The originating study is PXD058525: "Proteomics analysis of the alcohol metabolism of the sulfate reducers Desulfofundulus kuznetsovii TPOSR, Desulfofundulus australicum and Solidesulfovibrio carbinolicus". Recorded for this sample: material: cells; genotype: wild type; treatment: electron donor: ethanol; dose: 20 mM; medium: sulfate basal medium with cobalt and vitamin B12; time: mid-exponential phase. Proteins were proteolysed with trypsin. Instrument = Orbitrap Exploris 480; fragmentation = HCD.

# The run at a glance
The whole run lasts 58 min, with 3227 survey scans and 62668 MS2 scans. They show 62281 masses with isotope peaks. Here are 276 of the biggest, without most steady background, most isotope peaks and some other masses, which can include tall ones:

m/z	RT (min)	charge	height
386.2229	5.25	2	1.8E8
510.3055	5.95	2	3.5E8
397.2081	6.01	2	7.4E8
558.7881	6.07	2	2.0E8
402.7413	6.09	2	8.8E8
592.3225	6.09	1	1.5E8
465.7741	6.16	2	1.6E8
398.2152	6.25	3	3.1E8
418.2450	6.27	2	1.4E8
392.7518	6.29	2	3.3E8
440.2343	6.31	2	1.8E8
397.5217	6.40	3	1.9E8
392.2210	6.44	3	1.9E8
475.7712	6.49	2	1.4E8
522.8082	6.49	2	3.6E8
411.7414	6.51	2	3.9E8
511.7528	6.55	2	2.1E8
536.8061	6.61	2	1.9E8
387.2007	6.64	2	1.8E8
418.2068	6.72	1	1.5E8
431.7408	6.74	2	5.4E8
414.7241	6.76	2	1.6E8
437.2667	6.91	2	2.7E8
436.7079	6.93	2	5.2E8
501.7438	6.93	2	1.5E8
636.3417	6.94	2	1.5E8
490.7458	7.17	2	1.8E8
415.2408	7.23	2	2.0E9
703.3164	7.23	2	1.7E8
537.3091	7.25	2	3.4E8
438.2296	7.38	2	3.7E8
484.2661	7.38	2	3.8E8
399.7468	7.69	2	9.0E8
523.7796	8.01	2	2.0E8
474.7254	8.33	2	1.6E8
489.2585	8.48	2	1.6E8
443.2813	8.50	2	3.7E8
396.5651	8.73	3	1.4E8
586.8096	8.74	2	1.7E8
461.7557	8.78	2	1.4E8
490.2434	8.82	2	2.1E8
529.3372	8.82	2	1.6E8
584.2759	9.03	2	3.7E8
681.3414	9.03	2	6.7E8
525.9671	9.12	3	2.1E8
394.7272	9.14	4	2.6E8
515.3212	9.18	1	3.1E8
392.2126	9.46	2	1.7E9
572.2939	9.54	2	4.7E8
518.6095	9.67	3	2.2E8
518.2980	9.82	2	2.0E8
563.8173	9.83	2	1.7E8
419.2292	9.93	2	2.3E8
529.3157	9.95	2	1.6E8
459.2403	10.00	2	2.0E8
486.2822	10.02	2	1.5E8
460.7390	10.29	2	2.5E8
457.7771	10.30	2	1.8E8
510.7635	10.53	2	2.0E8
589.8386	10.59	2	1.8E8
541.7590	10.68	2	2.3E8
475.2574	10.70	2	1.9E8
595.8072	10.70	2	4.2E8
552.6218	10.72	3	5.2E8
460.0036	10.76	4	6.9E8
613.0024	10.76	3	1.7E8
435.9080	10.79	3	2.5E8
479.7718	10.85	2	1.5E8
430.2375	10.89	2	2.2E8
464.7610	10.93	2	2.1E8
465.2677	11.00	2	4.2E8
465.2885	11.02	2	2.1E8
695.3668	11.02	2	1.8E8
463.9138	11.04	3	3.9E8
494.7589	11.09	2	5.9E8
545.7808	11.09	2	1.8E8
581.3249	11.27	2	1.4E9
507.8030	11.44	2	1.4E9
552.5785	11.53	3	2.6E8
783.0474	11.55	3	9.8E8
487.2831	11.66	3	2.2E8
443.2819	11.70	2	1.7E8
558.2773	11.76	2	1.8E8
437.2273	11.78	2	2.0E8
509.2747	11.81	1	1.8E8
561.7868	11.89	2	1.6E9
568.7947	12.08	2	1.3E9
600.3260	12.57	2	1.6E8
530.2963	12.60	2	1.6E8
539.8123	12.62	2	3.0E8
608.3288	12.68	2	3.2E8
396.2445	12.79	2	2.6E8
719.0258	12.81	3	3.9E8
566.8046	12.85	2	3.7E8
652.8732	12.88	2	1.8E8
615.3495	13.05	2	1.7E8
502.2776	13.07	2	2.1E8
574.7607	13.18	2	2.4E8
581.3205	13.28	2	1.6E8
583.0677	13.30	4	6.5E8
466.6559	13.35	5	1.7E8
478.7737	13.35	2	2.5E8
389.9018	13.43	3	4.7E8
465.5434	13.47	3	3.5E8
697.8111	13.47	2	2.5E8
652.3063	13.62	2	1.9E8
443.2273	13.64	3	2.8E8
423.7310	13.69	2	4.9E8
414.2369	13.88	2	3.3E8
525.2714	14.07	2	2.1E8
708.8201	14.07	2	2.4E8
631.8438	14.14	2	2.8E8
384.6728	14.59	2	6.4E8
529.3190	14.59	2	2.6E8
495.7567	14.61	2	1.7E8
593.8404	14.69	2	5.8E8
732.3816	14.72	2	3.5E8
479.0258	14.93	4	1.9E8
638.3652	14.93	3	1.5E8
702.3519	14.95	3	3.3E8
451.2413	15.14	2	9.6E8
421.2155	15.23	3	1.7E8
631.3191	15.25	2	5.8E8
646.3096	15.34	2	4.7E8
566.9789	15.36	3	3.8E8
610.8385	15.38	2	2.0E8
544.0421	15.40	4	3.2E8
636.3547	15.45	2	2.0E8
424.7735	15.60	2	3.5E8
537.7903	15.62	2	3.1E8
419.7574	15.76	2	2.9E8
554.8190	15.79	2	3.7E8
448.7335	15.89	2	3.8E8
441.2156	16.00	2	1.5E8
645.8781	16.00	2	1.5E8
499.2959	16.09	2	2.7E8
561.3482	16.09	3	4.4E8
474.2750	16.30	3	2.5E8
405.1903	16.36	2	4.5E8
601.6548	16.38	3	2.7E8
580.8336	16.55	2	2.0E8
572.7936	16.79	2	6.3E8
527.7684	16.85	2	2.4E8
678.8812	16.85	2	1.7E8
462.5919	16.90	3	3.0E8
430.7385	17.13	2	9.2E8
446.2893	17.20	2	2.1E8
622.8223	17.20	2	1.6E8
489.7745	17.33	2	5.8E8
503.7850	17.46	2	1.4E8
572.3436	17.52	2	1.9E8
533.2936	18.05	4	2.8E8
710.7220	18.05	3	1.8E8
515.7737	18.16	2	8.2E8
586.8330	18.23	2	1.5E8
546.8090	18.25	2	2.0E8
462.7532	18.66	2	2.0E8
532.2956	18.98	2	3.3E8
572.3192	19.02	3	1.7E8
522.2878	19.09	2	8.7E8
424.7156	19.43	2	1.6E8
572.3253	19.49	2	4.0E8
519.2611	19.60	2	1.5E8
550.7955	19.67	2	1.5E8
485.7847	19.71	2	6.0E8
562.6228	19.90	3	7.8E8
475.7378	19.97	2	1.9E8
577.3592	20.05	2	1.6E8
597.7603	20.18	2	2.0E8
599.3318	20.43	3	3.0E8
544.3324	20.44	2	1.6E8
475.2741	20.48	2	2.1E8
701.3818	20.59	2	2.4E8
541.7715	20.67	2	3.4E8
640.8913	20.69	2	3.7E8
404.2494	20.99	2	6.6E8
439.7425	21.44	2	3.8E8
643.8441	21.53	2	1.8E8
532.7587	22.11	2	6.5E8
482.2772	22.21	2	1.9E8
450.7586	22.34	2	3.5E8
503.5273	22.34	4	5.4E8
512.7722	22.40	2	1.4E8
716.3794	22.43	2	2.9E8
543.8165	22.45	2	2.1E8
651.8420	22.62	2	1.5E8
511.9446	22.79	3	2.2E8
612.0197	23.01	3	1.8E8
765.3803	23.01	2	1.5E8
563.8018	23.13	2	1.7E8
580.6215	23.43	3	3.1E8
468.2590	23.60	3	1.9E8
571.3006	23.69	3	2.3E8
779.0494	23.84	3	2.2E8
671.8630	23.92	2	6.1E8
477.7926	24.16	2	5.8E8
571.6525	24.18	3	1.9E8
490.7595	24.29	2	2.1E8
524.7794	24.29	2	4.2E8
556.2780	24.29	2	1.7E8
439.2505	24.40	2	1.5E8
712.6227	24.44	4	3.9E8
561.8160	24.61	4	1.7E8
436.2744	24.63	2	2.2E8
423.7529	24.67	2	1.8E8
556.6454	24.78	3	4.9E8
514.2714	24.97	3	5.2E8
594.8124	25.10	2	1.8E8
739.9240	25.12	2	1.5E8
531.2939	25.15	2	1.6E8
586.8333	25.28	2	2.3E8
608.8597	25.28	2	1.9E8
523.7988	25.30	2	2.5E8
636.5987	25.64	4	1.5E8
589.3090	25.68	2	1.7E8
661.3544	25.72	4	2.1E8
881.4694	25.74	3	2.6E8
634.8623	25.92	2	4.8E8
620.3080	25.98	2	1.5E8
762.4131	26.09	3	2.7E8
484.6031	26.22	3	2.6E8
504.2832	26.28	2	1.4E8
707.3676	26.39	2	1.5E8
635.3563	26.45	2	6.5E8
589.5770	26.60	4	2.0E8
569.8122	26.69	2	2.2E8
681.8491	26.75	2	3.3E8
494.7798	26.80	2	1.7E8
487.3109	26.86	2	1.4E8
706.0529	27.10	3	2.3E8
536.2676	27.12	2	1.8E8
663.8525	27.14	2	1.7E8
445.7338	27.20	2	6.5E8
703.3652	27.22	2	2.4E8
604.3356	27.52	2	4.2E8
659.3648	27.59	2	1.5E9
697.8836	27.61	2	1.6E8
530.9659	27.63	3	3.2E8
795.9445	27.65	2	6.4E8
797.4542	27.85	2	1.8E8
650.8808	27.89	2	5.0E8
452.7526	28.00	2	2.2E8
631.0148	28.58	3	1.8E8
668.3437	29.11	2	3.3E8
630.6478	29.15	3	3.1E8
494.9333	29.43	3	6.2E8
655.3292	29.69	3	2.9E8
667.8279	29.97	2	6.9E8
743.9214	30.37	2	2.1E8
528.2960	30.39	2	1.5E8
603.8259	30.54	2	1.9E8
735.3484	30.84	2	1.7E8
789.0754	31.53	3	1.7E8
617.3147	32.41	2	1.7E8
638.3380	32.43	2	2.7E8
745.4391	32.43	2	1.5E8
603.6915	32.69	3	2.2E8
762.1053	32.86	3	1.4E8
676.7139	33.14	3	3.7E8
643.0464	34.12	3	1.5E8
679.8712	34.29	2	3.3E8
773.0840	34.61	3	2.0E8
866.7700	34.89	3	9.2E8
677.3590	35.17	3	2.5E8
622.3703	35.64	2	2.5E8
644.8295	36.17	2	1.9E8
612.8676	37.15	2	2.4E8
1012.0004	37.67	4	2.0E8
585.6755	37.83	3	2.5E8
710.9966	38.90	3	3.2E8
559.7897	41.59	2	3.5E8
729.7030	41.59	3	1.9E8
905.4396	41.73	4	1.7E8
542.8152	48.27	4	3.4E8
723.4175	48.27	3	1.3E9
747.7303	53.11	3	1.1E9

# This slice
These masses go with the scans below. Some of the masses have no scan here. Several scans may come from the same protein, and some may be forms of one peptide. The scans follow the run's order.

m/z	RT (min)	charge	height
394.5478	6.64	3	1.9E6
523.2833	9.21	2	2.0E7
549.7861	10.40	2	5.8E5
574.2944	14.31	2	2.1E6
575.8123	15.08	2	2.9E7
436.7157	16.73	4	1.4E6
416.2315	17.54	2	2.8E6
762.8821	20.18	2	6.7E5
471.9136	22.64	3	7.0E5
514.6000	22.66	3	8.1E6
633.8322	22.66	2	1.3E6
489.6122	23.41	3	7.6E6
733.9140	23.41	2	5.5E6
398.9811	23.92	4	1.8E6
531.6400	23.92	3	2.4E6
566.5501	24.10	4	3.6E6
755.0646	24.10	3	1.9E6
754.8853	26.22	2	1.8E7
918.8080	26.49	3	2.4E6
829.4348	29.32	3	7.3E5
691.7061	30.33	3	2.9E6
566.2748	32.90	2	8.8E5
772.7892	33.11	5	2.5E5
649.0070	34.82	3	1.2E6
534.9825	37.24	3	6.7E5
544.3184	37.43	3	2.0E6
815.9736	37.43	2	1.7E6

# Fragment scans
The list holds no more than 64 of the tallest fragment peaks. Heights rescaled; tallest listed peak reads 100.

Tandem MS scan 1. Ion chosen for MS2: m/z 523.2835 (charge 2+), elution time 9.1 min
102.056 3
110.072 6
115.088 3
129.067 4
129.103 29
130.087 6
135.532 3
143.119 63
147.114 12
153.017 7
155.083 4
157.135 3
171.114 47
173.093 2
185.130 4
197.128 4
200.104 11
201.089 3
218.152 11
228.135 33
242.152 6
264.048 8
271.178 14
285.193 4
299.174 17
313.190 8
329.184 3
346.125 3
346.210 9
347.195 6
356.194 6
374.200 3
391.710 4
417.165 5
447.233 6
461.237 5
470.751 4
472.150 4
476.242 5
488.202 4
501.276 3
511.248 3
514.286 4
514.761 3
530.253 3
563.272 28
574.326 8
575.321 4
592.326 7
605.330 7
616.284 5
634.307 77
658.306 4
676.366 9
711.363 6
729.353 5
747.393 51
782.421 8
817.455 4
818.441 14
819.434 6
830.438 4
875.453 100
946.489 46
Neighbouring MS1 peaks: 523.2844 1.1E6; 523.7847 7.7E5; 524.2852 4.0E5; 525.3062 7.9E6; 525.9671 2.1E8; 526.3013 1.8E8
Identified fragments: 147.114 y1 | 218.152 y2 | 347.195 y3 | 476.242 y4 | 563.272 y5 | 634.307 y6 | 747.393 y7 | 374.200 y7 2+ | 875.453 y9 | 946.489 y10 | 171.114 b2 | 228.135 b3 | 299.174 b4 | 129.103 y1-H2O | 130.087 y1-NH3 | 329.184 y3-H2O | 143.119 a2 | 271.178 a4 | 129.067 AG internal | 157.135 AI-CO internal | 173.093 EA-CO internal | 185.130 AI internal | 200.104 AGA internal | 201.089 EA internal | 242.152 GAI internal | 313.190 AGAI internal | 346.125 SEE internal | 417.165 ASEE internal | 102.056 Imm-E
Peptide matches:
1) VAGAIASEEAK (99%)
Protein: Ribonucleoside-diphosphate reductase (C3Y92_19175, A0A4P6HQG1, Solidesulfovibrio carbinolicus)

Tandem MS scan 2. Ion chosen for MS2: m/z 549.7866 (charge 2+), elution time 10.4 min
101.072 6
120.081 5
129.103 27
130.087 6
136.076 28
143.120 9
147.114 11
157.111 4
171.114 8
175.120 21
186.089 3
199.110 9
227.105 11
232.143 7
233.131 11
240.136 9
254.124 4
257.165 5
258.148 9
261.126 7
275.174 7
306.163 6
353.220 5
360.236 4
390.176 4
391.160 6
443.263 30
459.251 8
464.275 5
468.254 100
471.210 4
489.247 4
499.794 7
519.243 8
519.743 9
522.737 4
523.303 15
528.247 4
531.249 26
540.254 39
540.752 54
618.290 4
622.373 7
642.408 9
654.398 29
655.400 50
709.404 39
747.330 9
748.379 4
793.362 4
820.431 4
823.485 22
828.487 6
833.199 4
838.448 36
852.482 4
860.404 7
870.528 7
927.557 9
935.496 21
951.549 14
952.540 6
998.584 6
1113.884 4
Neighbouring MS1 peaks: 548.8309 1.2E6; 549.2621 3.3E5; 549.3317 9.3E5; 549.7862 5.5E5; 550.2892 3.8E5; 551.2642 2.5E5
Identified fragments: 175.120 y1 | 360.236 y3 | 523.303 y4 | 622.373 y5 | 709.404 y6 | 838.448 y7 | 935.496 y8 | 468.254 y8 2+ | 261.126 b2 | 157.111 y1-H2O | 820.431 y7-H2O | 459.251 y8-H2O 2+ | 233.131 a2 | 136.076 Imm-Y
Peptide matches:
1) YPESVYGKR (99%)
Protein: Ribonucleoside-diphosphate reductase (C3Y92_19175, A0A4P6HQG1, Solidesulfovibrio carbinolicus)

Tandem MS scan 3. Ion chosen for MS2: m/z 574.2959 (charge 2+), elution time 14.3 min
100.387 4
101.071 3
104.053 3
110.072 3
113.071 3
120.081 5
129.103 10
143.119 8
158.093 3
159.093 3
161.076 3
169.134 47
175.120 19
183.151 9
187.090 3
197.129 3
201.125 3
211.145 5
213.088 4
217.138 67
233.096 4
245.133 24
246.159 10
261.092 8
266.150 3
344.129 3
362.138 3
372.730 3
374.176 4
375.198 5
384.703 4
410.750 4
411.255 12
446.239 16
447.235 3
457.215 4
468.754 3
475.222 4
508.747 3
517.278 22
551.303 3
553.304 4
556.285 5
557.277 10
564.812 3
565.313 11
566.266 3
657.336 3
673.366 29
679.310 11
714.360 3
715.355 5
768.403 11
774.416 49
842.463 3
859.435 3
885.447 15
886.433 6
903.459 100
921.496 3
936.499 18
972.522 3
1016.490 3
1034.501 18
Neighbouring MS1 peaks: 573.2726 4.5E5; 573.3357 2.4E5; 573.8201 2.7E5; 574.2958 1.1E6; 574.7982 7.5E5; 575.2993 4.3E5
Identified fragments: 175.120 y1 | 246.159 y2 | 375.198 y3 | 446.239 y4 | 673.366 y6 | 774.416 y7 | 903.459 y8 | 1034.501 y9 | 245.133 b2 | 374.176 b3 | 475.222 b4 | 158.093 y1-NH3 | 557.277 y5-NH3 | 885.447 y8-H2O | 886.433 y8-NH3 | 1016.490 y9-H2O | 508.747 y9-H2O 2+ | 457.215 b4-H2O | 556.285 b5-H2O | 217.138 a2 | 201.125 TV internal | 233.096 ME-CO internal | 261.092 ME internal | 344.129 MET-H2O internal | 362.138 MET internal | 101.071 Imm-Q | 104.053 Imm-M
Peptide matches:
1) LMETVQAEAR (99%)
Protein: Ribonucleoside-diphosphate reductase (C3Y92_19175, A0A4P6HQG1, Solidesulfovibrio carbinolicus)
Likely co-fragmented peptide: LPPAPGPAEAAR (2+), giving 211.145 b2 | 517.278 y5 | 768.403 y8 | 936.499 y10 | 972.522 b11

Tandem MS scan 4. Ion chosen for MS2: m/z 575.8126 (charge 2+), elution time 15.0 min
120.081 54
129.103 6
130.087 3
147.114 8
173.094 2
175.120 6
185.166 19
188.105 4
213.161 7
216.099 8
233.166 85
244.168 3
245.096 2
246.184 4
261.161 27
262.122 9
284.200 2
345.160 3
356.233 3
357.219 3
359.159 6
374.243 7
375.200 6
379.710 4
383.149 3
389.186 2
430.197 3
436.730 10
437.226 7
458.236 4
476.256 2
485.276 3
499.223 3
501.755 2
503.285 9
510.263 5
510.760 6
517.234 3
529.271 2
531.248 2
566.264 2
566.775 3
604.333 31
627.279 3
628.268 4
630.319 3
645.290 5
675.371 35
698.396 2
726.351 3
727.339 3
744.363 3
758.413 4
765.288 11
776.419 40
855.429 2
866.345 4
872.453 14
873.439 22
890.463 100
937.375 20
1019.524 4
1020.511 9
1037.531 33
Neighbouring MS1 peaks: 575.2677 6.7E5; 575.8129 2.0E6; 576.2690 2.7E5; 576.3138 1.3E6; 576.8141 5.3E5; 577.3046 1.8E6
Identified fragments: 147.114 y1 | 246.184 y2 | 374.243 y3 | 503.285 y4 | 604.333 y5 | 675.371 y6 | 776.419 y7 | 890.463 y8 | 1037.531 y9 | 261.161 b2 | 375.200 b3 | 476.256 b4 | 129.103 y1-H2O | 130.087 y1-NH3 | 356.233 y3-H2O | 357.219 y3-NH3 | 485.276 y4-H2O | 758.413 y7-H2O | 379.710 y7-H2O 2+ | 872.453 y8-H2O | 873.439 y8-NH3 | 436.730 y8-H2O 2+ | 437.226 y8-NH3 2+ | 1019.524 y9-H2O | 1020.511 y9-NH3 | 510.263 y9-H2O 2+ | 510.760 y9-NH3 2+ | 233.166 a2 | 173.094 TA internal | 188.105 NT-CO internal | 216.099 NT internal | 262.122 FN internal | 359.159 TEQ internal | 430.197 ATEQ internal | 120.081 Imm-F
Peptide matches:
1) IFNTATEQVK (99%)
Protein: Ribonucleoside-diphosphate reductase (C3Y92_19175, A0A4P6HQG1, Solidesulfovibrio carbinolicus)

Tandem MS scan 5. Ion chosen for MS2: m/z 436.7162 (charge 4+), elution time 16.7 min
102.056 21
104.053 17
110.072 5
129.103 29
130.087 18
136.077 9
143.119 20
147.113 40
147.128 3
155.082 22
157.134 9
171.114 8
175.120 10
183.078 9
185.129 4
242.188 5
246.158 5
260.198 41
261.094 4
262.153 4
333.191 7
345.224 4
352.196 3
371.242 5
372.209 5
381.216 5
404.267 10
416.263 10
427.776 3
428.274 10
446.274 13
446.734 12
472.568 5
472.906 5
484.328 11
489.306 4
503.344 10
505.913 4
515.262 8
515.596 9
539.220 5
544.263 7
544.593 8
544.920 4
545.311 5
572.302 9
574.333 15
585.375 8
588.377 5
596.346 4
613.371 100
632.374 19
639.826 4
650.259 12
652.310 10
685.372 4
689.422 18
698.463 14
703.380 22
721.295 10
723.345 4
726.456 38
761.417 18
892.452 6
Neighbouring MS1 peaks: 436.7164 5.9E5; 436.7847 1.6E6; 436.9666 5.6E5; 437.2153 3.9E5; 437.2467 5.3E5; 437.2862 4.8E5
Identified fragments: 147.113 y1 | 404.267 y3 | 632.374 y5 | 761.417 y6 | 381.216 y6 2+ | 892.452 y7 | 446.734 y7 2+ | 639.826 y11 2+ | 472.568 y12 3+ | 515.262 y14 3+ | 129.103 y1-H2O | 130.087 y1-NH3 | 372.209 y6-H2O 2+ | 183.078 b2-H2O | 650.259 b7-H2O | 721.295 b8-H2O | 102.056 a1 | 104.053 Imm-M | 110.072 Imm-H | 472.906 y12 3+ M+1 | 515.596 y14 3+ M+1
Peptide matches:
1) EAGAHSDALMEEVTRK (99%)
Protein: Ribonucleoside-diphosphate reductase (C3Y92_19175, A0A4P6HQG1, Solidesulfovibrio carbinolicus)

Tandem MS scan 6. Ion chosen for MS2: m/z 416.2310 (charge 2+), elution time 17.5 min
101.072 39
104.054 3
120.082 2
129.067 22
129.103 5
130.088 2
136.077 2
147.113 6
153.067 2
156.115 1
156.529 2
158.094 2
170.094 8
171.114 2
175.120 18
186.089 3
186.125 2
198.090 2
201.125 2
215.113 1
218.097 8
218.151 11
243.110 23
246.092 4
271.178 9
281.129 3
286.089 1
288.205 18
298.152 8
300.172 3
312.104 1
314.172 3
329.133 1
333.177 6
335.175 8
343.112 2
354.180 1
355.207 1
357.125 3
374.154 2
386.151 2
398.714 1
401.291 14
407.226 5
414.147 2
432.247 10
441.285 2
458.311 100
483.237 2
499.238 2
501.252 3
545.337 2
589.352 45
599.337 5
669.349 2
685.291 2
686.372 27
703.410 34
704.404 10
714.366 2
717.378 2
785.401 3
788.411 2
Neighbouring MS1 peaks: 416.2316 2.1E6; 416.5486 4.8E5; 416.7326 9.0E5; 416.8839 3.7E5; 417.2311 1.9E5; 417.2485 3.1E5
Identified fragments: 175.120 y1 | 288.205 y2 | 401.291 y3 | 458.311 y4 | 589.352 y5 | 129.067 b2 | 243.110 b3 | 374.154 b4 | 158.094 y1-NH3 | 271.178 y2-NH3 | 441.285 y4-NH3 | 686.372 y6-NH3 | 357.125 b4-NH3 | 414.147 b5-NH3 | 101.072 a2 | 215.113 a3 | 407.226 precursor-H2O 2+ | 171.114 GI internal | 186.089 AN internal | 218.097 NM-CO internal | 246.092 NM internal | 104.054 Imm-M
Peptide matches:
1) GANMGILR (99%)
Protein: Ribonucleoside-diphosphate reductase (C3Y92_19175, A0A4P6HQG1, Solidesulfovibrio carbinolicus)

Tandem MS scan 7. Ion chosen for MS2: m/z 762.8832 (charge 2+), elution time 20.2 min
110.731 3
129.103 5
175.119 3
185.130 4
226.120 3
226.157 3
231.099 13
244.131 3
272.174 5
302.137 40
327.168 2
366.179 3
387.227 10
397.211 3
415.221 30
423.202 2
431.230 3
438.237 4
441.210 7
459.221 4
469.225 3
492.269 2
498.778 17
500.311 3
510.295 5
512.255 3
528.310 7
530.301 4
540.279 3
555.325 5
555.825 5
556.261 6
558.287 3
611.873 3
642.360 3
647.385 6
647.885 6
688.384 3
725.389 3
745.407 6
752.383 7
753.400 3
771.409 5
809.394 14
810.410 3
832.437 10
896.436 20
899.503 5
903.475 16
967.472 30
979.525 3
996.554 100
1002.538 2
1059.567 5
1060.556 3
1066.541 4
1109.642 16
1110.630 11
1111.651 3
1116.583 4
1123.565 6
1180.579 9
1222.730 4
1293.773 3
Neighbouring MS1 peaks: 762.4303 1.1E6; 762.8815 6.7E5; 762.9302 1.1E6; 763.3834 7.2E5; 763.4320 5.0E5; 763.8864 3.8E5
Identified fragments: 175.119 y1 | 469.225 y3 | 556.261 y4 | 752.383 y6 | 809.394 y7 | 896.436 y8 | 967.472 y9 | 1066.541 y10 | 1123.565 y11 | 1180.579 y12 | 244.131 b3 | 459.221 b6 | 558.287 b7 | 688.384 y6-CH4SO | 745.407 y7-CH4SO | 832.437 y8-CH4SO | 903.475 y9-CH4SO | 1002.538 y10-CH4SO | 1059.567 y11-CH4SO | 1116.583 y12-CH4SO | 226.120 b3-H2O | 327.168 b4-H2O | 441.210 b6-H2O | 540.279 b7-H2O | 129.103 a2 | 431.230 a6
Peptide matches:
1) VGSTGGVASGPVSFM[Oxidation]R (99%)
Protein: Ribonucleoside-diphosphate reductase (C3Y92_19175, A0A4P6HQG1, Solidesulfovibrio carbinolicus)
Likely co-fragmented peptide: TEALLPKEEQIPR (2+), giving 231.099 b2 | 272.174 y2 | 302.137 b3 | 415.221 b4 | 528.310 b5 | 642.360 y5 | 899.503 y7 | 996.554 y8 | 1109.642 y9 | 1222.730 y10

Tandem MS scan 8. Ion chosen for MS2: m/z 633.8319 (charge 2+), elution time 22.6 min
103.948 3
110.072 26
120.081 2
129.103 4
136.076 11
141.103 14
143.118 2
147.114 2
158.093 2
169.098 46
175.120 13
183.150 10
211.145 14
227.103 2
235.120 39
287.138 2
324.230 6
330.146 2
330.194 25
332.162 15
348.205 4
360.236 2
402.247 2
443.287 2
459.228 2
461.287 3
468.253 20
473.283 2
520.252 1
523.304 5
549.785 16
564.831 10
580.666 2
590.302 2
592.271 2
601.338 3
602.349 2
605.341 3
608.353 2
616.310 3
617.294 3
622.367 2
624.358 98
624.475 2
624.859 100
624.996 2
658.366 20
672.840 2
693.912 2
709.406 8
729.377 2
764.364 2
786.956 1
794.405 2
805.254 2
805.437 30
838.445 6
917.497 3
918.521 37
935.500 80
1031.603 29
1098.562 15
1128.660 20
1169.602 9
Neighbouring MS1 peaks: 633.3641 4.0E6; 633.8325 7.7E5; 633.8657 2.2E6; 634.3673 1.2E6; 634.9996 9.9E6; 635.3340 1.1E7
Relative to scan 2, the neutral mass is about 168.09 Da heavier. The peaks in common include scan 2's y1, y3, y4, y5, y6, y7, y8 and y8 2+.
Identified fragments: 175.120 y1 | 360.236 y3 | 523.304 y4 | 622.367 y5 | 709.406 y6 | 838.445 y7 | 935.500 y8 | 468.253 y8 2+ | 1098.562 y9 | 549.785 y9 2+ | 1169.602 y10 | 169.098 b2 | 332.162 b3 | 158.093 y1-NH3 | 605.341 y5-NH3 | 917.497 y8-H2O | 141.103 a2 | 136.076 Imm-Y
Peptide matches:
1) PAYPESVYGKR (99%)
Protein: Ribonucleoside-diphosphate reductase (C3Y92_19175, A0A4P6HQG1, Solidesulfovibrio carbinolicus)

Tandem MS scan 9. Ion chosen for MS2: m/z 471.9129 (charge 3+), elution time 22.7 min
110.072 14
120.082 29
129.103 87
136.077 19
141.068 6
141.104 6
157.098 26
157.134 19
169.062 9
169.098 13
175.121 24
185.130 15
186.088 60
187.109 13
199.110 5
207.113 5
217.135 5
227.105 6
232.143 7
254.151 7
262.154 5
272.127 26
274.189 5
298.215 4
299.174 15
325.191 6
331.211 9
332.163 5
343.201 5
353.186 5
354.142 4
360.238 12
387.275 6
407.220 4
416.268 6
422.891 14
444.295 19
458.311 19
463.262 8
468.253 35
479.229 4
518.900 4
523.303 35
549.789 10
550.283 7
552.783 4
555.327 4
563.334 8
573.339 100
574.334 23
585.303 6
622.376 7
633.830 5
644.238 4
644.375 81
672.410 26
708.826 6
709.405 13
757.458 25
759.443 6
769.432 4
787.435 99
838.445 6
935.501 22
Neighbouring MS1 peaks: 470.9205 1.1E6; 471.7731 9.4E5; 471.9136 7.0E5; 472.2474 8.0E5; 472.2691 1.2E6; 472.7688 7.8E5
Relative to scan 8, this peptide measures about 147.07 Da heavier. The two peak together, so the shorter may have broken off the longer in the ion source. Shared peaks include scan 8's y3, y4, y5, y6, y7, y8, y8 2+ and y9 2+. Shifted by that mass: that scan's b3 to 479.229 (b4 here).
Identified fragments: 175.121 y1 | 360.238 y3 | 523.303 y4 | 262.154 y4 2+ | 622.376 y5 | 709.405 y6 | 838.445 y7 | 935.501 y8 | 468.253 y8 2+ | 549.789 y9 2+ | 585.303 y10 2+ | 633.830 y11 2+ | 422.891 y11 3+ | 479.229 b4 | 217.135 a2 | 332.163 PAY internal | 120.082 Imm-F | 136.077 Imm-Y
Peptide matches:
1) FPAYPESVYGKR (99%)
Protein: Ribonucleoside-diphosphate reductase (C3Y92_19175, A0A4P6HQG1, Solidesulfovibrio carbinolicus)

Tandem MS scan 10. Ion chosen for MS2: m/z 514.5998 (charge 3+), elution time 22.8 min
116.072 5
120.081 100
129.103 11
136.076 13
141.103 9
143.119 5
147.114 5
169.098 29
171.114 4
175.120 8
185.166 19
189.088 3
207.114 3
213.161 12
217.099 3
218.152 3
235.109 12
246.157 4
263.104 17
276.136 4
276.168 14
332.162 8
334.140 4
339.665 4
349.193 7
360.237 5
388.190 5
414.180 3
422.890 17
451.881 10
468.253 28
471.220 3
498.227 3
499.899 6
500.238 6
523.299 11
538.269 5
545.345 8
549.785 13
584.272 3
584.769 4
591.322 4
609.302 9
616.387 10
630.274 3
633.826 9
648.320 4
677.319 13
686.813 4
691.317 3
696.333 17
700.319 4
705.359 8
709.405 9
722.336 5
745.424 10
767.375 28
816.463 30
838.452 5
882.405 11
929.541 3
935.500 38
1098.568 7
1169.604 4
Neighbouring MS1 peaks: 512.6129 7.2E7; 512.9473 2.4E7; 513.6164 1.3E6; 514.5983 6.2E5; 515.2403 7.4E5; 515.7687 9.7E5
Compared with scan 9, this peptide measures about 128.06 Da heavier. The two peak together, so the shorter may have broken off the longer in the ion source. The peaks in common include that scan's y4, y6, y7, y8, y8 2+, y9 2+, y11 2+ and y11 3+.
Identified fragments: 175.120 y1 | 360.237 y3 | 523.299 y4 | 709.405 y6 | 838.452 y7 | 935.500 y8 | 468.253 y8 2+ | 1098.568 y9 | 549.785 y9 2+ | 1169.604 y10 | 633.826 y11 2+ | 422.890 y11 3+ | 276.136 b3 | 332.162 PAY internal | 120.081 Imm-F | 136.076 Imm-Y
Peptide matches:
1) GAFPAYPESVYGKR (99%)
Protein: Ribonucleoside-diphosphate reductase (C3Y92_19175, A0A4P6HQG1, Solidesulfovibrio carbinolicus)
Likely co-fragmented peptide: FDASAFDTR (2+), giving 263.104 b2 | 276.168 y2 | 334.140 b3 | 538.269 y4 | 609.302 y5 | 696.333 y6 | 767.375 y7 | 882.405 y8

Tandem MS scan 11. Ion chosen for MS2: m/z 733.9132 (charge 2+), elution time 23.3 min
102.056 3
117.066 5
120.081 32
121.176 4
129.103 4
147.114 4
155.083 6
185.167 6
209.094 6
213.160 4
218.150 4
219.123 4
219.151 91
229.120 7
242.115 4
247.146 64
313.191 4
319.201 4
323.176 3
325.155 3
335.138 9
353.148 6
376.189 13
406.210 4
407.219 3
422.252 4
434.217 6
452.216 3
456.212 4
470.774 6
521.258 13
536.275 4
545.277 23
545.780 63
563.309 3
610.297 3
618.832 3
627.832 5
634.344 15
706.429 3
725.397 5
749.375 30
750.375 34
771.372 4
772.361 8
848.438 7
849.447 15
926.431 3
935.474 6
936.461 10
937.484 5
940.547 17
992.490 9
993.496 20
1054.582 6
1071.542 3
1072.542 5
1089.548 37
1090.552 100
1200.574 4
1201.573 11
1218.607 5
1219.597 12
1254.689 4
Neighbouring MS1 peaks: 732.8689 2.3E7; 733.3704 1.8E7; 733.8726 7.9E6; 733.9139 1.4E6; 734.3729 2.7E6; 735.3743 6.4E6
Identified fragments: 706.429 y6 | 422.252 y7 2+ | 940.547 y8 | 470.774 y8 2+ | 1054.582 y9 | 563.309 y10 2+ | 627.832 y11 2+ | 213.160 b2 | 618.832 y11-H2O 2+ | 1090.552 b10-H2O | 545.780 b10-H2O 2+ | 185.167 a2 | 725.397 precursor-NH3 2+ | 102.056 Imm-E | 120.081 Imm-F
Peptide matches:
1) LVEANPHFVTALR (95%)
Protein: Ribonucleoside-diphosphate reductase (C3Y92_19175, A0A4P6HQG1, Solidesulfovibrio carbinolicus)
Likely co-fragmented peptide: FVEPGSVDLSDTAK (2+), giving 147.114 y1 | 218.150 y2 | 247.146 b2 | 319.201 y3 | 376.189 b3 | 521.258 y5 | 634.344 y6 | 749.375 y7 | 848.438 y8 | 935.474 y9 | 992.490 y10 | 1089.548 y11

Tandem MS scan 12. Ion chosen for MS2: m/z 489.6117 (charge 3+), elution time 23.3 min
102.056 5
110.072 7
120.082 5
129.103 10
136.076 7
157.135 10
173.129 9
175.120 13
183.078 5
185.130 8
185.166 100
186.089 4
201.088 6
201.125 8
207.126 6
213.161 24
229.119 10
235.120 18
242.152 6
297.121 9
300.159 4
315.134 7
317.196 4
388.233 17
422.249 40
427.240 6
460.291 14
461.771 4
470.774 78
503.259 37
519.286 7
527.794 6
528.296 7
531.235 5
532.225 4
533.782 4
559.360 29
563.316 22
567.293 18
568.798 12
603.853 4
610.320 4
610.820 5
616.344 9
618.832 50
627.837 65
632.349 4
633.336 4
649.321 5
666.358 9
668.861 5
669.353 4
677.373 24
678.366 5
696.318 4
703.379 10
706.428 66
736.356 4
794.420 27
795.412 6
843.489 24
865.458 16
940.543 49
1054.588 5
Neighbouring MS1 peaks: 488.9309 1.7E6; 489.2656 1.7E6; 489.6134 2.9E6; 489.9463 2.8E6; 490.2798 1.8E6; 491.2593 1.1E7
The same neutral mass as scan 11, at another charge and at about the same time. Recurring here: scan 11's b2, y6, y7 2+, y8, y8 2+, y9, y10 2+ and y11 2+.
Identified fragments: 175.120 y1 | 460.291 y4 | 559.360 y5 | 706.428 y6 | 843.489 y7 | 422.249 y7 2+ | 940.543 y8 | 470.774 y8 2+ | 1054.588 y9 | 527.794 y9 2+ | 563.316 y10 2+ | 627.837 y11 2+ | 677.373 y12 2+ | 213.161 b2 | 461.771 y8-H2O 2+ | 519.286 y9-NH3 2+ | 618.832 y11-H2O 2+ | 668.861 y12-NH3 2+ | 185.166 a2 | 173.129 VT-CO internal | 183.078 EA-H2O internal | 186.089 AN internal | 201.088 EA internal | 201.125 VT internal | 207.126 PH-CO internal | 229.119 VE internal | 235.120 PH internal | 297.121 EAN-H2O internal | 300.159 VEA internal | 315.134 EAN internal | 102.056 Imm-E | 110.072 Imm-H | 120.082 Imm-F | 528.296 y9 2+ M+1
Peptide matches:
1) LVEANPHFVTALR (99%)
Protein: Ribonucleoside-diphosphate reductase (C3Y92_19175, A0A4P6HQG1, Solidesulfovibrio carbinolicus)
Likely co-fragmented peptide: IAGAVGFSTR (2+), giving 185.130 b2 | 242.152 b3 | 567.293 y5 | 666.358 y6 | 703.379 b8 | 794.420 y8 | 865.458 y9

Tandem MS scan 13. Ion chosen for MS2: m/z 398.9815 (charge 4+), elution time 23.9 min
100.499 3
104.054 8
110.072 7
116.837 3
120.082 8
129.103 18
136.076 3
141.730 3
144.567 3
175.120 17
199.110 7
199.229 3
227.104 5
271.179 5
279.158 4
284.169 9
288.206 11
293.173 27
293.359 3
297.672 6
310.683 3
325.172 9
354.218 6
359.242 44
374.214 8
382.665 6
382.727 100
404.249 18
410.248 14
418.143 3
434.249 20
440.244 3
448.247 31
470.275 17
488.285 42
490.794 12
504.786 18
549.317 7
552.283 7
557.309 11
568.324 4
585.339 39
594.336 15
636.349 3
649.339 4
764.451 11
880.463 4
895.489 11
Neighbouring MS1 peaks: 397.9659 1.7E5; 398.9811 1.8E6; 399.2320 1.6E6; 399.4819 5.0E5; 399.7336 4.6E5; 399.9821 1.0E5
Identified fragments: 175.120 y1 | 288.206 y2 | 359.242 y3 | 488.285 y4 | 585.339 y5 | 293.173 y5 2+ | 594.336 b6 | 297.672 b6 2+ | 354.218 b7 2+ | 764.451 b8 | 382.727 b8 2+ | 895.489 b9 | 448.247 b9 2+ | 504.786 b10 2+ | 271.179 y2-NH3 | 470.275 y4-H2O | 284.169 y5-H2O 2+ | 374.214 b8-NH3 2+ | 199.110 PE-CO internal | 227.104 PE internal | 104.054 Imm-M | 110.072 Imm-H
Peptide matches:
1) KGSIAHIGMLPEALR (99%)
Protein: Ribonucleoside-diphosphate reductase (C3Y92_19175, A0A4P6HQG1, Solidesulfovibrio carbinolicus)

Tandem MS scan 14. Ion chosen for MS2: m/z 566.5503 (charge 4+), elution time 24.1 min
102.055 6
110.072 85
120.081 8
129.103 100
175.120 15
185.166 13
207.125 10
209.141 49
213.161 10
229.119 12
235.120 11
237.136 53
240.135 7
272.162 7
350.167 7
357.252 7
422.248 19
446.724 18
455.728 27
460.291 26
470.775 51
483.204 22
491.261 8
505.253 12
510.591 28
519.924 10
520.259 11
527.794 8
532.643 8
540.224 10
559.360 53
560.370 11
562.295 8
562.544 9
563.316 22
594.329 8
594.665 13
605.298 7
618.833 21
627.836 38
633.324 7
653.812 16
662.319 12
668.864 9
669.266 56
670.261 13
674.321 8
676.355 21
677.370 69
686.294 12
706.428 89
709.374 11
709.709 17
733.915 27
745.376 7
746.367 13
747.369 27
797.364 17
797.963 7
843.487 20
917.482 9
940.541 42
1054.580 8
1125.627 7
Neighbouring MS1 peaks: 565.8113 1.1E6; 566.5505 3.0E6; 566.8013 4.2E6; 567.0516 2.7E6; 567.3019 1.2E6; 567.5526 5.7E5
Relative to scan 12, this peptide measures about 796.36 Da heavier. Recurring here: that scan's y7 2+, y8, y8 2+, y9, y9 2+, y10 2+, y11 2+ and y12 2+.
Identified fragments: 175.120 y1 | 460.291 y4 | 559.360 y5 | 706.428 y6 | 843.487 y7 | 422.248 y7 2+ | 940.541 y8 | 470.775 y8 2+ | 1054.580 y9 | 527.794 y9 2+ | 1125.627 y10 | 563.316 y10 2+ | 627.836 y11 2+ | 677.370 y12 2+ | 733.915 y13 2+ | 797.963 y14 2+ | 594.329 y16 3+ | 676.355 y18 3+ | 709.374 y19 3+ | 237.136 b2 | 483.204 b4 | 540.224 b5 | 669.266 b6 | 797.364 b7 | 455.728 b8 2+ | 605.298 b11 2+ | 662.319 b12 2+ | 519.924 b14 3+ | 618.833 y11-H2O 2+ | 668.864 y12-NH3 2+ | 350.167 b3-H2O | 446.724 b8-H2O 2+ | 653.812 b12-NH3 2+ | 209.141 a2 | 562.295 precursor-NH3 4+ | 185.166 LV-CO internal | 207.125 PH-CO internal | 213.161 LV internal | 229.119 VE internal | 235.120 PH internal | 272.162 VTA internal | 102.055 Imm-E | 110.072 Imm-H | 120.081 Imm-F | 520.259 b14 3+ M+1 | 562.544 precursor-NH3 4+ M+1 | 594.665 y16 3+ M+1 | 709.709 y19 3+ M+1
Peptide matches:
1) HVMDGEKLVEANPHFVTALR (99%)
Protein: Ribonucleoside-diphosphate reductase (C3Y92_19175, A0A4P6HQG1, Solidesulfovibrio carbinolicus)

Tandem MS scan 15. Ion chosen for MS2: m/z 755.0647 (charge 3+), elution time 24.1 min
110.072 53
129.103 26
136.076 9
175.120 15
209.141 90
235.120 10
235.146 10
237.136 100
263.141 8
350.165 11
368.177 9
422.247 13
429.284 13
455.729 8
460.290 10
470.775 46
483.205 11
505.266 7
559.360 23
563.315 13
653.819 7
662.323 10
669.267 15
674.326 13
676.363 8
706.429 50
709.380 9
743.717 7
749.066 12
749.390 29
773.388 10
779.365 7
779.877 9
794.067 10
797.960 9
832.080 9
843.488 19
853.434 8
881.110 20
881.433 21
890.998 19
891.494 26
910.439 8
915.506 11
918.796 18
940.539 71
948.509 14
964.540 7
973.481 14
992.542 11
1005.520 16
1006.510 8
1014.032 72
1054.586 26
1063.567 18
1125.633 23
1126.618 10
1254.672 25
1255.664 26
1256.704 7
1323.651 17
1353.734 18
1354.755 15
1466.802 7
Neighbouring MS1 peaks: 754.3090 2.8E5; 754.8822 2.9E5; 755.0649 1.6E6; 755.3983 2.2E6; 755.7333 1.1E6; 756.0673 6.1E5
The same neutral mass as scan 14, in a different charge state and at about the same time. Recurring here: that scan's y7 2+, y8, y8 2+, y9, y10, y10 2+, y14 2+ and y19 3+.
Identified fragments: 175.120 y1 | 460.290 y4 | 559.360 y5 | 706.429 y6 | 843.488 y7 | 422.247 y7 2+ | 940.539 y8 | 470.775 y8 2+ | 1054.586 y9 | 1125.633 y10 | 563.315 y10 2+ | 1254.672 y11 | 1353.734 y12 | 1466.802 y13 | 797.960 y14 2+ | 890.998 y16 2+ | 948.509 y17 2+ | 1014.032 y18 2+ | 1063.567 y19 2+ | 709.380 y19 3+ | 237.136 b2 | 368.177 b3 | 483.205 b4 | 669.267 b6 | 910.439 b8 | 455.729 b8 2+ | 505.266 b9 2+ | 1323.651 b12 | 662.323 b12 2+ | 1005.520 y18-NH3 2+ | 350.165 b3-H2O | 653.819 b12-NH3 2+ | 209.141 a2 | 749.066 precursor-H2O 3+ | 749.390 precursor-NH3 3+ | 235.120 PH internal | 110.072 Imm-H | 891.494 y16 2+ M+1
Peptide matches:
1) HVMDGEKLVEANPHFVTALR (99%)
Protein: Ribonucleoside-diphosphate reductase (C3Y92_19175, A0A4P6HQG1, Solidesulfovibrio carbinolicus)

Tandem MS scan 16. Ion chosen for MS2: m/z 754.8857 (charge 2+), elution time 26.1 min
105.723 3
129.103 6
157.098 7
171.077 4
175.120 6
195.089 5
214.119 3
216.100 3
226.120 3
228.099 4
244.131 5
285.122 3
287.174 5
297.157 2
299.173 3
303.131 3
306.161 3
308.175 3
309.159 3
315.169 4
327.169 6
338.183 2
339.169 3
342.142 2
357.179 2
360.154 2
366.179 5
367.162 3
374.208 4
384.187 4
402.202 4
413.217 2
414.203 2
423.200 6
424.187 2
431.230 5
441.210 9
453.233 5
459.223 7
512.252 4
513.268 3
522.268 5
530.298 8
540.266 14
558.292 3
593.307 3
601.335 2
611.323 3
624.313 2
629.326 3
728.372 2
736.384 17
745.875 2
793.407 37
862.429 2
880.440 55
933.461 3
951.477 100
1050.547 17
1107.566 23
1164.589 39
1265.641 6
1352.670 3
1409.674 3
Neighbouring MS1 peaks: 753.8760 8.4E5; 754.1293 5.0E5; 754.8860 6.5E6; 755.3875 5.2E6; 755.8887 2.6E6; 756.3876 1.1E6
Against scan 7, this peptide measures about 15.99 Da lighter. The peaks in common include scan 7's b3, b6, b7 and y1. Moved by the same mass: that scan's y3 to 453.233, y4 to 540.266, y6 to 736.384, y7 to 793.407, y8 to 880.440.
Identified fragments: 175.120 y1 | 306.161 y2 | 453.233 y3 | 540.266 y4 | 736.384 y6 | 793.407 y7 | 880.440 y8 | 951.477 y9 | 1050.547 y10 | 1107.566 y11 | 1164.589 y12 | 1265.641 y13 | 1352.670 y14 | 157.098 b2 | 244.131 b3 | 402.202 b5 | 459.223 b6 | 558.292 b7 | 629.326 b8 | 862.429 y8-H2O | 933.461 y9-H2O | 624.313 y13-H2O 2+ | 226.120 b3-H2O | 327.169 b4-H2O | 384.187 b5-H2O | 441.210 b6-H2O | 611.323 b8-H2O | 129.103 a2 | 374.208 a5 | 431.230 a6 | 530.298 a7 | 601.335 a8 | 745.875 precursor-H2O 2+ | 214.119 GGV internal | 216.100 TGG internal | 303.131 GSTG internal | 315.169 TGGV internal
Peptide matches:
1) VGSTGGVASGPVSFMR (99%)
Protein: Ribonucleoside-diphosphate reductase (C3Y92_19175, A0A4P6HQG1, Solidesulfovibrio carbinolicus)

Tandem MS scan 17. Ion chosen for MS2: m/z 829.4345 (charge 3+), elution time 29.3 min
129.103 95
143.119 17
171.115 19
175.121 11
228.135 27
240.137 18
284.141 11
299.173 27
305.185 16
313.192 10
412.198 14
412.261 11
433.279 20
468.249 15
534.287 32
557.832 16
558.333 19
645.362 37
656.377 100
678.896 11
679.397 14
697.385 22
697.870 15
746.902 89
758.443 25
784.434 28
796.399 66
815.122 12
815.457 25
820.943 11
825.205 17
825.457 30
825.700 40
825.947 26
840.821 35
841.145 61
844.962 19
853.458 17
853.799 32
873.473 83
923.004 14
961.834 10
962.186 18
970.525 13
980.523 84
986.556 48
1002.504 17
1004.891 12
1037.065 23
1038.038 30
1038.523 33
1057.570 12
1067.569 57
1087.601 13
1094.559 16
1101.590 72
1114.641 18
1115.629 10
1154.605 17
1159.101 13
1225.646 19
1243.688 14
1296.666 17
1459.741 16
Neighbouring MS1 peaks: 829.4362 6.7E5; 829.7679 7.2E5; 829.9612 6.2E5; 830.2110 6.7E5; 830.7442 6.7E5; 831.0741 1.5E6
Compared with scan 1, the neutral mass is about 1440.73 Da heavier. Recurring here: that scan's b2, b3 and b4. Shifted by that mass, divided by the ion's charge: that scan's y7 2+ to 1094.559 (y20 2+ here).
Identified fragments: 175.121 y1 | 656.377 y6 | 784.434 y7 | 970.525 y8 | 1067.569 y9 | 534.287 y9 2+ | 1154.605 y10 | 1225.646 y11 | 1296.666 y12 | 1459.741 y13 | 1002.504 y18 2+ | 1094.559 y20 2+ | 171.115 b2 | 228.135 b3 | 299.173 b4 | 412.261 b5 | 820.943 y15-H2O 2+ | 143.119 a2 | 412.198 PWQ internal
Peptide matches:
1) VAGAIASEEAKYAASPWQPEALAR (99%)
Protein: Ribonucleoside-diphosphate reductase (C3Y92_19175, A0A4P6HQG1, Solidesulfovibrio carbinolicus)

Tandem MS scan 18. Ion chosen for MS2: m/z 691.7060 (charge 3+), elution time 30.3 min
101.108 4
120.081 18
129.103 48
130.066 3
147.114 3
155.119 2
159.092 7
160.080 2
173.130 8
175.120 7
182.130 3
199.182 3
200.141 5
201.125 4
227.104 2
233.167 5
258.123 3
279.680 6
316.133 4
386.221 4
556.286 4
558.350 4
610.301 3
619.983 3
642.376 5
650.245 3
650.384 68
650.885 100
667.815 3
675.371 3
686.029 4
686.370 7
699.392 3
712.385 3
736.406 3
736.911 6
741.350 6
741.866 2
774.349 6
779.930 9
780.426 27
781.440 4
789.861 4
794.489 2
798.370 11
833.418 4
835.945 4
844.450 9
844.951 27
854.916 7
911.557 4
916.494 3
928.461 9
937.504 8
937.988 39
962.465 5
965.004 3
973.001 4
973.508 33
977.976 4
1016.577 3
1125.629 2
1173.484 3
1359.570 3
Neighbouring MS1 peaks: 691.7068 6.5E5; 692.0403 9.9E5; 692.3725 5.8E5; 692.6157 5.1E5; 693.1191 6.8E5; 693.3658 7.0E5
Identified fragments: 175.120 y1 | 558.350 y4 | 279.680 y4 2+ | 650.384 y11 2+ | 736.406 y13 2+ | 779.930 y14 2+ | 844.450 y15 2+ | 973.001 y17 2+ | 200.141 b2 | 386.221 b3 | 774.349 b7 | 916.494 y7-NH3 | 699.392 y12-NH3 2+ | 835.945 y15-NH3 2+ | 182.130 b2-H2O | 101.108 a1 | 686.029 precursor-NH3 3+ | 120.081 Imm-F | 159.092 Imm-W | 650.885 y11 2+ M+1 | 686.370 precursor-NH3 3+ M+1
Peptide matches:
1) KAWESGDPGIVFLDRINR (90%)
Protein: Ribonucleoside-diphosphate reductase (C3Y92_19175, A0A4P6HQG1, Solidesulfovibrio carbinolicus)

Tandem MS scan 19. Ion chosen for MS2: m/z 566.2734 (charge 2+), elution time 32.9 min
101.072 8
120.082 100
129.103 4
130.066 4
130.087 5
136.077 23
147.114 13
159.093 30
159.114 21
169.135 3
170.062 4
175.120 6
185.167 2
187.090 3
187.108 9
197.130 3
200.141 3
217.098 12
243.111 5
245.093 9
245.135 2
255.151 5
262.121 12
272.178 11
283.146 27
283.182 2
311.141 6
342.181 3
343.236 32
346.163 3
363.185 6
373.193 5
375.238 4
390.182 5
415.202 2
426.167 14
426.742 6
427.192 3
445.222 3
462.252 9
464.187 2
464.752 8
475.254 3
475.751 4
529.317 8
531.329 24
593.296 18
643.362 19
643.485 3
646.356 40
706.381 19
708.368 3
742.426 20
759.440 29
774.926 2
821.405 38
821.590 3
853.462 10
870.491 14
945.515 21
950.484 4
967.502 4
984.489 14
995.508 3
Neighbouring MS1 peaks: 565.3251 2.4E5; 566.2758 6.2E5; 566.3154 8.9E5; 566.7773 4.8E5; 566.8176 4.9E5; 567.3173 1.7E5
Identified fragments: 175.120 y1 | 363.185 y3 | 462.252 y4 | 593.296 y5 | 706.381 y6 | 821.405 y7 | 311.141 b2 | 426.167 b3 | 346.163 y3-NH3 | 445.222 y4-NH3 | 283.146 a2 | 120.082 Imm-F | 136.077 Imm-Y
Peptide matches:
1) FYDLMVGMR (99%)
Protein: Ribonucleoside-diphosphate reductase (C3Y92_19175, A0A4P6HQG1, Solidesulfovibrio carbinolicus)

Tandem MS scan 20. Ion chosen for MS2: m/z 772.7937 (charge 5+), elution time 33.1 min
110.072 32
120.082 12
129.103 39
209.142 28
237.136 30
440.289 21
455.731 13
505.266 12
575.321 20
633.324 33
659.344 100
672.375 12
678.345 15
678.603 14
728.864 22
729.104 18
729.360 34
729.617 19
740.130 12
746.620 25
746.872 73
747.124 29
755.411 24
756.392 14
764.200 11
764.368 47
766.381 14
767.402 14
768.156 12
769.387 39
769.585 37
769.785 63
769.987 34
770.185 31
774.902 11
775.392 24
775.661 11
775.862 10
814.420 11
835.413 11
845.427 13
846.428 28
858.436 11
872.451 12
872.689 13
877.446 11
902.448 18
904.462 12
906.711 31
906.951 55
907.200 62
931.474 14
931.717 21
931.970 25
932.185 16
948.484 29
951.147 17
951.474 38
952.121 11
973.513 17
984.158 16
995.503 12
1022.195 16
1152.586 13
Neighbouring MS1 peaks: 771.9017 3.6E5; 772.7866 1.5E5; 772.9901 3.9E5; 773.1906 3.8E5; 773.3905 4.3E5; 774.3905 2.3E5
Compared with scan 15, this peptide measures about 1596.76 Da heavier. Shared peaks include scan 15's b2, b8 2+ and b9 2+.
Identified fragments: 633.324 y5 | 764.368 y6 | 877.446 y7 | 948.484 y8 | 846.428 y23 3+ | 951.147 y26 3+ | 984.158 y27 3+ | 237.136 b2 | 455.731 b8 2+ | 505.266 b9 2+ | 902.448 b16 2+ | 659.344 b18 3+ | 858.436 b24 3+ | 931.474 y8-NH3 | 209.142 a2 | 769.387 precursor-NH3 5+ | 110.072 Imm-H | 120.082 Imm-F | 769.585 precursor-NH3 5+ M+1 | 769.785 precursor-NH3 5+ M+2 | 769.987 precursor-NH3 5+ M+3 | 951.474 y26 3+ M+1
Peptide matches:
1) HVMDGEKLVEANPHFVTALREAGAHSDALMEEVTR (90%)
Protein: Ribonucleoside-diphosphate reductase (C3Y92_19175, A0A4P6HQG1, Solidesulfovibrio carbinolicus)

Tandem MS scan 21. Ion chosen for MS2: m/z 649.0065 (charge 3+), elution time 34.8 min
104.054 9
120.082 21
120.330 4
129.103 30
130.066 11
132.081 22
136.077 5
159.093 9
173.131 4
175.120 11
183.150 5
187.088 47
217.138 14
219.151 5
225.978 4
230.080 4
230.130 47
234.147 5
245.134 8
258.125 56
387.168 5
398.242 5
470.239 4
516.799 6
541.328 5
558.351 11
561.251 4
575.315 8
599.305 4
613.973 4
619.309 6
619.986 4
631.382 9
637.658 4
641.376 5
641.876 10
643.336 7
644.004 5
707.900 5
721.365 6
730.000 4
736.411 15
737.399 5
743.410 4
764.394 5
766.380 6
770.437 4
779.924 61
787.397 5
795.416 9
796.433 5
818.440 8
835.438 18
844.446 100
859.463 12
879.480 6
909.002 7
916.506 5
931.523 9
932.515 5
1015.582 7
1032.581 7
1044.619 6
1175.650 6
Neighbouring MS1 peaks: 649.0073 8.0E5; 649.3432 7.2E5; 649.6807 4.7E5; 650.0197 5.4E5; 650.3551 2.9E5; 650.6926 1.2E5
Relative to scan 18, the neutral mass is about 128.10 Da lighter. Recurring here: scan 18's y1, y4, y13 2+, y14 2+ and y15 2+. Moved by the same mass: scan 18's b3 to 258.125 (b2 here).
Identified fragments: 175.120 y1 | 558.351 y4 | 516.799 y8 2+ | 707.900 y12 2+ | 736.411 y13 2+ | 779.924 y14 2+ | 844.446 y15 2+ | 258.125 b2 | 387.168 b3 | 541.328 y4-NH3 | 916.506 y7-NH3 | 1015.582 y8-NH3 | 641.376 y11-H2O 2+ | 641.876 y11-NH3 2+ | 835.438 y15-H2O 2+ | 230.130 a2 | 643.336 precursor-NH3 3+ | 120.082 Imm-F | 159.093 Imm-W
Peptide matches:
1) AWESGDPGIVFLDRINR (90%)
Protein: Ribonucleoside-diphosphate reductase (C3Y92_19175, A0A4P6HQG1, Solidesulfovibrio carbinolicus)

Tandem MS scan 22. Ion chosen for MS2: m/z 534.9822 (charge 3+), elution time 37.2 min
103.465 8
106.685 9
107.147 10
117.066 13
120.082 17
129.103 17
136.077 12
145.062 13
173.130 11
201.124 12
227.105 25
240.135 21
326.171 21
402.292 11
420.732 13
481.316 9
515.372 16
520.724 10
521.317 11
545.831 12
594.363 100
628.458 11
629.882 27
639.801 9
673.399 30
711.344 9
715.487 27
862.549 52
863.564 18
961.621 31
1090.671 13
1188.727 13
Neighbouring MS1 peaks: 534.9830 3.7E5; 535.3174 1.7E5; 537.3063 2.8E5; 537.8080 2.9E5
Identified fragments: 515.372 y4 | 628.458 y5 | 715.487 y6 | 862.549 y7 | 961.621 y8 | 481.316 y8 2+ | 1090.671 y9 | 545.831 y9 2+ | 594.363 y10 2+ | 629.882 y11 2+ | 673.399 y12 2+ | 145.062 b2 | 129.103 y1-H2O | 240.135 b3-H2O | 117.066 a2 | 173.130 SL-CO internal | 201.124 SL internal | 227.105 PE internal | 326.171 PEV internal | 120.082 Imm-F
Peptide matches:
1) GSLSAPEVFSLLVRK (99%)
Protein: Ribonucleoside-diphosphate reductase (C3Y92_19175, A0A4P6HQG1, Solidesulfovibrio carbinolicus)

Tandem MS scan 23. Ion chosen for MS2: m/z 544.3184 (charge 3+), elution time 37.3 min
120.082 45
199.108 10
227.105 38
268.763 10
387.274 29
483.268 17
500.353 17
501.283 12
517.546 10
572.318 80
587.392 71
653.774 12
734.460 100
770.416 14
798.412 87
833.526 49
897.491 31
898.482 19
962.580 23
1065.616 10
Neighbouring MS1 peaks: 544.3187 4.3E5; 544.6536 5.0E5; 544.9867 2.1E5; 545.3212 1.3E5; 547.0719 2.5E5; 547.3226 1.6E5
Identified fragments: 387.274 y3 | 500.353 y4 | 587.392 y5 | 734.460 y6 | 833.526 y7 | 962.580 y8 | 501.283 b5 | 572.318 b6 | 798.412 b8 | 897.491 b9 | 483.268 b5-H2O | 770.416 a8 | 199.108 PE-CO internal | 227.105 PE internal | 120.082 Imm-F
Peptide matches:
1) RGSLSAPEVFSLLVR (99%)
Protein: Ribonucleoside-diphosphate reductase (C3Y92_19175, A0A4P6HQG1, Solidesulfovibrio carbinolicus)

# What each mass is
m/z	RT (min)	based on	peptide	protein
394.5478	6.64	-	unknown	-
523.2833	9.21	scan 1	VAGAIASEEAK	Ribonucleoside-diphosphate reductase (A0A4P6HQG1)
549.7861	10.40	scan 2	YPESVYGKR	Ribonucleoside-diphosphate reductase (A0A4P6HQG1)
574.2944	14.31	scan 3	LMETVQAEAR	Ribonucleoside-diphosphate reductase (A0A4P6HQG1)
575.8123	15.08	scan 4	IFNTATEQVK	Ribonucleoside-diphosphate reductase (A0A4P6HQG1)
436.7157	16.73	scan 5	EAGAHSDALMEEVTRK	Ribonucleoside-diphosphate reductase (A0A4P6HQG1)
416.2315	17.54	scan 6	GANMGILR	Ribonucleoside-diphosphate reductase (A0A4P6HQG1)
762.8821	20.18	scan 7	VGSTGGVASGPVSFM[Oxidation]R	Ribonucleoside-diphosphate reductase (A0A4P6HQG1)
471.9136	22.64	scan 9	FPAYPESVYGKR	Ribonucleoside-diphosphate reductase (A0A4P6HQG1)
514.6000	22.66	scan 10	GAFPAYPESVYGKR	Ribonucleoside-diphosphate reductase (A0A4P6HQG1)
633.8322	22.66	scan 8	PAYPESVYGKR	Ribonucleoside-diphosphate reductase (A0A4P6HQG1)
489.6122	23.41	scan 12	LVEANPHFVTALR	Ribonucleoside-diphosphate reductase (A0A4P6HQG1)
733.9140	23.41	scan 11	LVEANPHFVTALR	Ribonucleoside-diphosphate reductase (A0A4P6HQG1)
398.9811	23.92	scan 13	KGSIAHIGMLPEALR	Ribonucleoside-diphosphate reductase (A0A4P6HQG1)
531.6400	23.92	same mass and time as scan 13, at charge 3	KGSIAHIGMLPEALR	Ribonucleoside-diphosphate reductase (A0A4P6HQG1)
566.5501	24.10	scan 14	HVMDGEKLVEANPHFVTALR	Ribonucleoside-diphosphate reductase (A0A4P6HQG1)
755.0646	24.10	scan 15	HVMDGEKLVEANPHFVTALR	Ribonucleoside-diphosphate reductase (A0A4P6HQG1)
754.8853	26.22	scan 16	VGSTGGVASGPVSFMR	Ribonucleoside-diphosphate reductase (A0A4P6HQG1)
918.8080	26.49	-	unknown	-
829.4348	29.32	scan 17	VAGAIASEEAKYAASPWQPEALAR	Ribonucleoside-diphosphate reductase (A0A4P6HQG1)
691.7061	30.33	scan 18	KAWESGDPGIVFLDRINR	Ribonucleoside-diphosphate reductase (A0A4P6HQG1)
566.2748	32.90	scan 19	FYDLMVGMR	Ribonucleoside-diphosphate reductase (A0A4P6HQG1)
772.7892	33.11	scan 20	HVMDGEKLVEANPHFVTALREAGAHSDALMEEVTR	Ribonucleoside-diphosphate reductase (A0A4P6HQG1)
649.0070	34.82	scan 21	AWESGDPGIVFLDRINR	Ribonucleoside-diphosphate reductase (A0A4P6HQG1)
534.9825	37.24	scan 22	GSLSAPEVFSLLVRK	Ribonucleoside-diphosphate reductase (A0A4P6HQG1)
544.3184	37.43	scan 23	RGSLSAPEVFSLLVR	Ribonucleoside-diphosphate reductase (A0A4P6HQG1)
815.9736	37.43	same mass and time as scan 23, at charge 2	RGSLSAPEVFSLLVR	Ribonucleoside-diphosphate reductase (A0A4P6HQG1)

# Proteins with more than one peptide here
- Scans 1, 2, 3, 4, 5, 6, 7, 8, 9, 10, 11, 12, 13, 14, 15, 16, 17, 18, 19, 20, 21, 22 and 23: 20 peptides of Ribonucleoside-diphosphate reductase (C3Y92_19175, A0A4P6HQG1, Solidesulfovibrio carbinolicus). These scans cover residues 28-51, 53-61, 125-150, 157-164, 217-249, 737-746, 757-770 and 810-859 of its 1096 residues.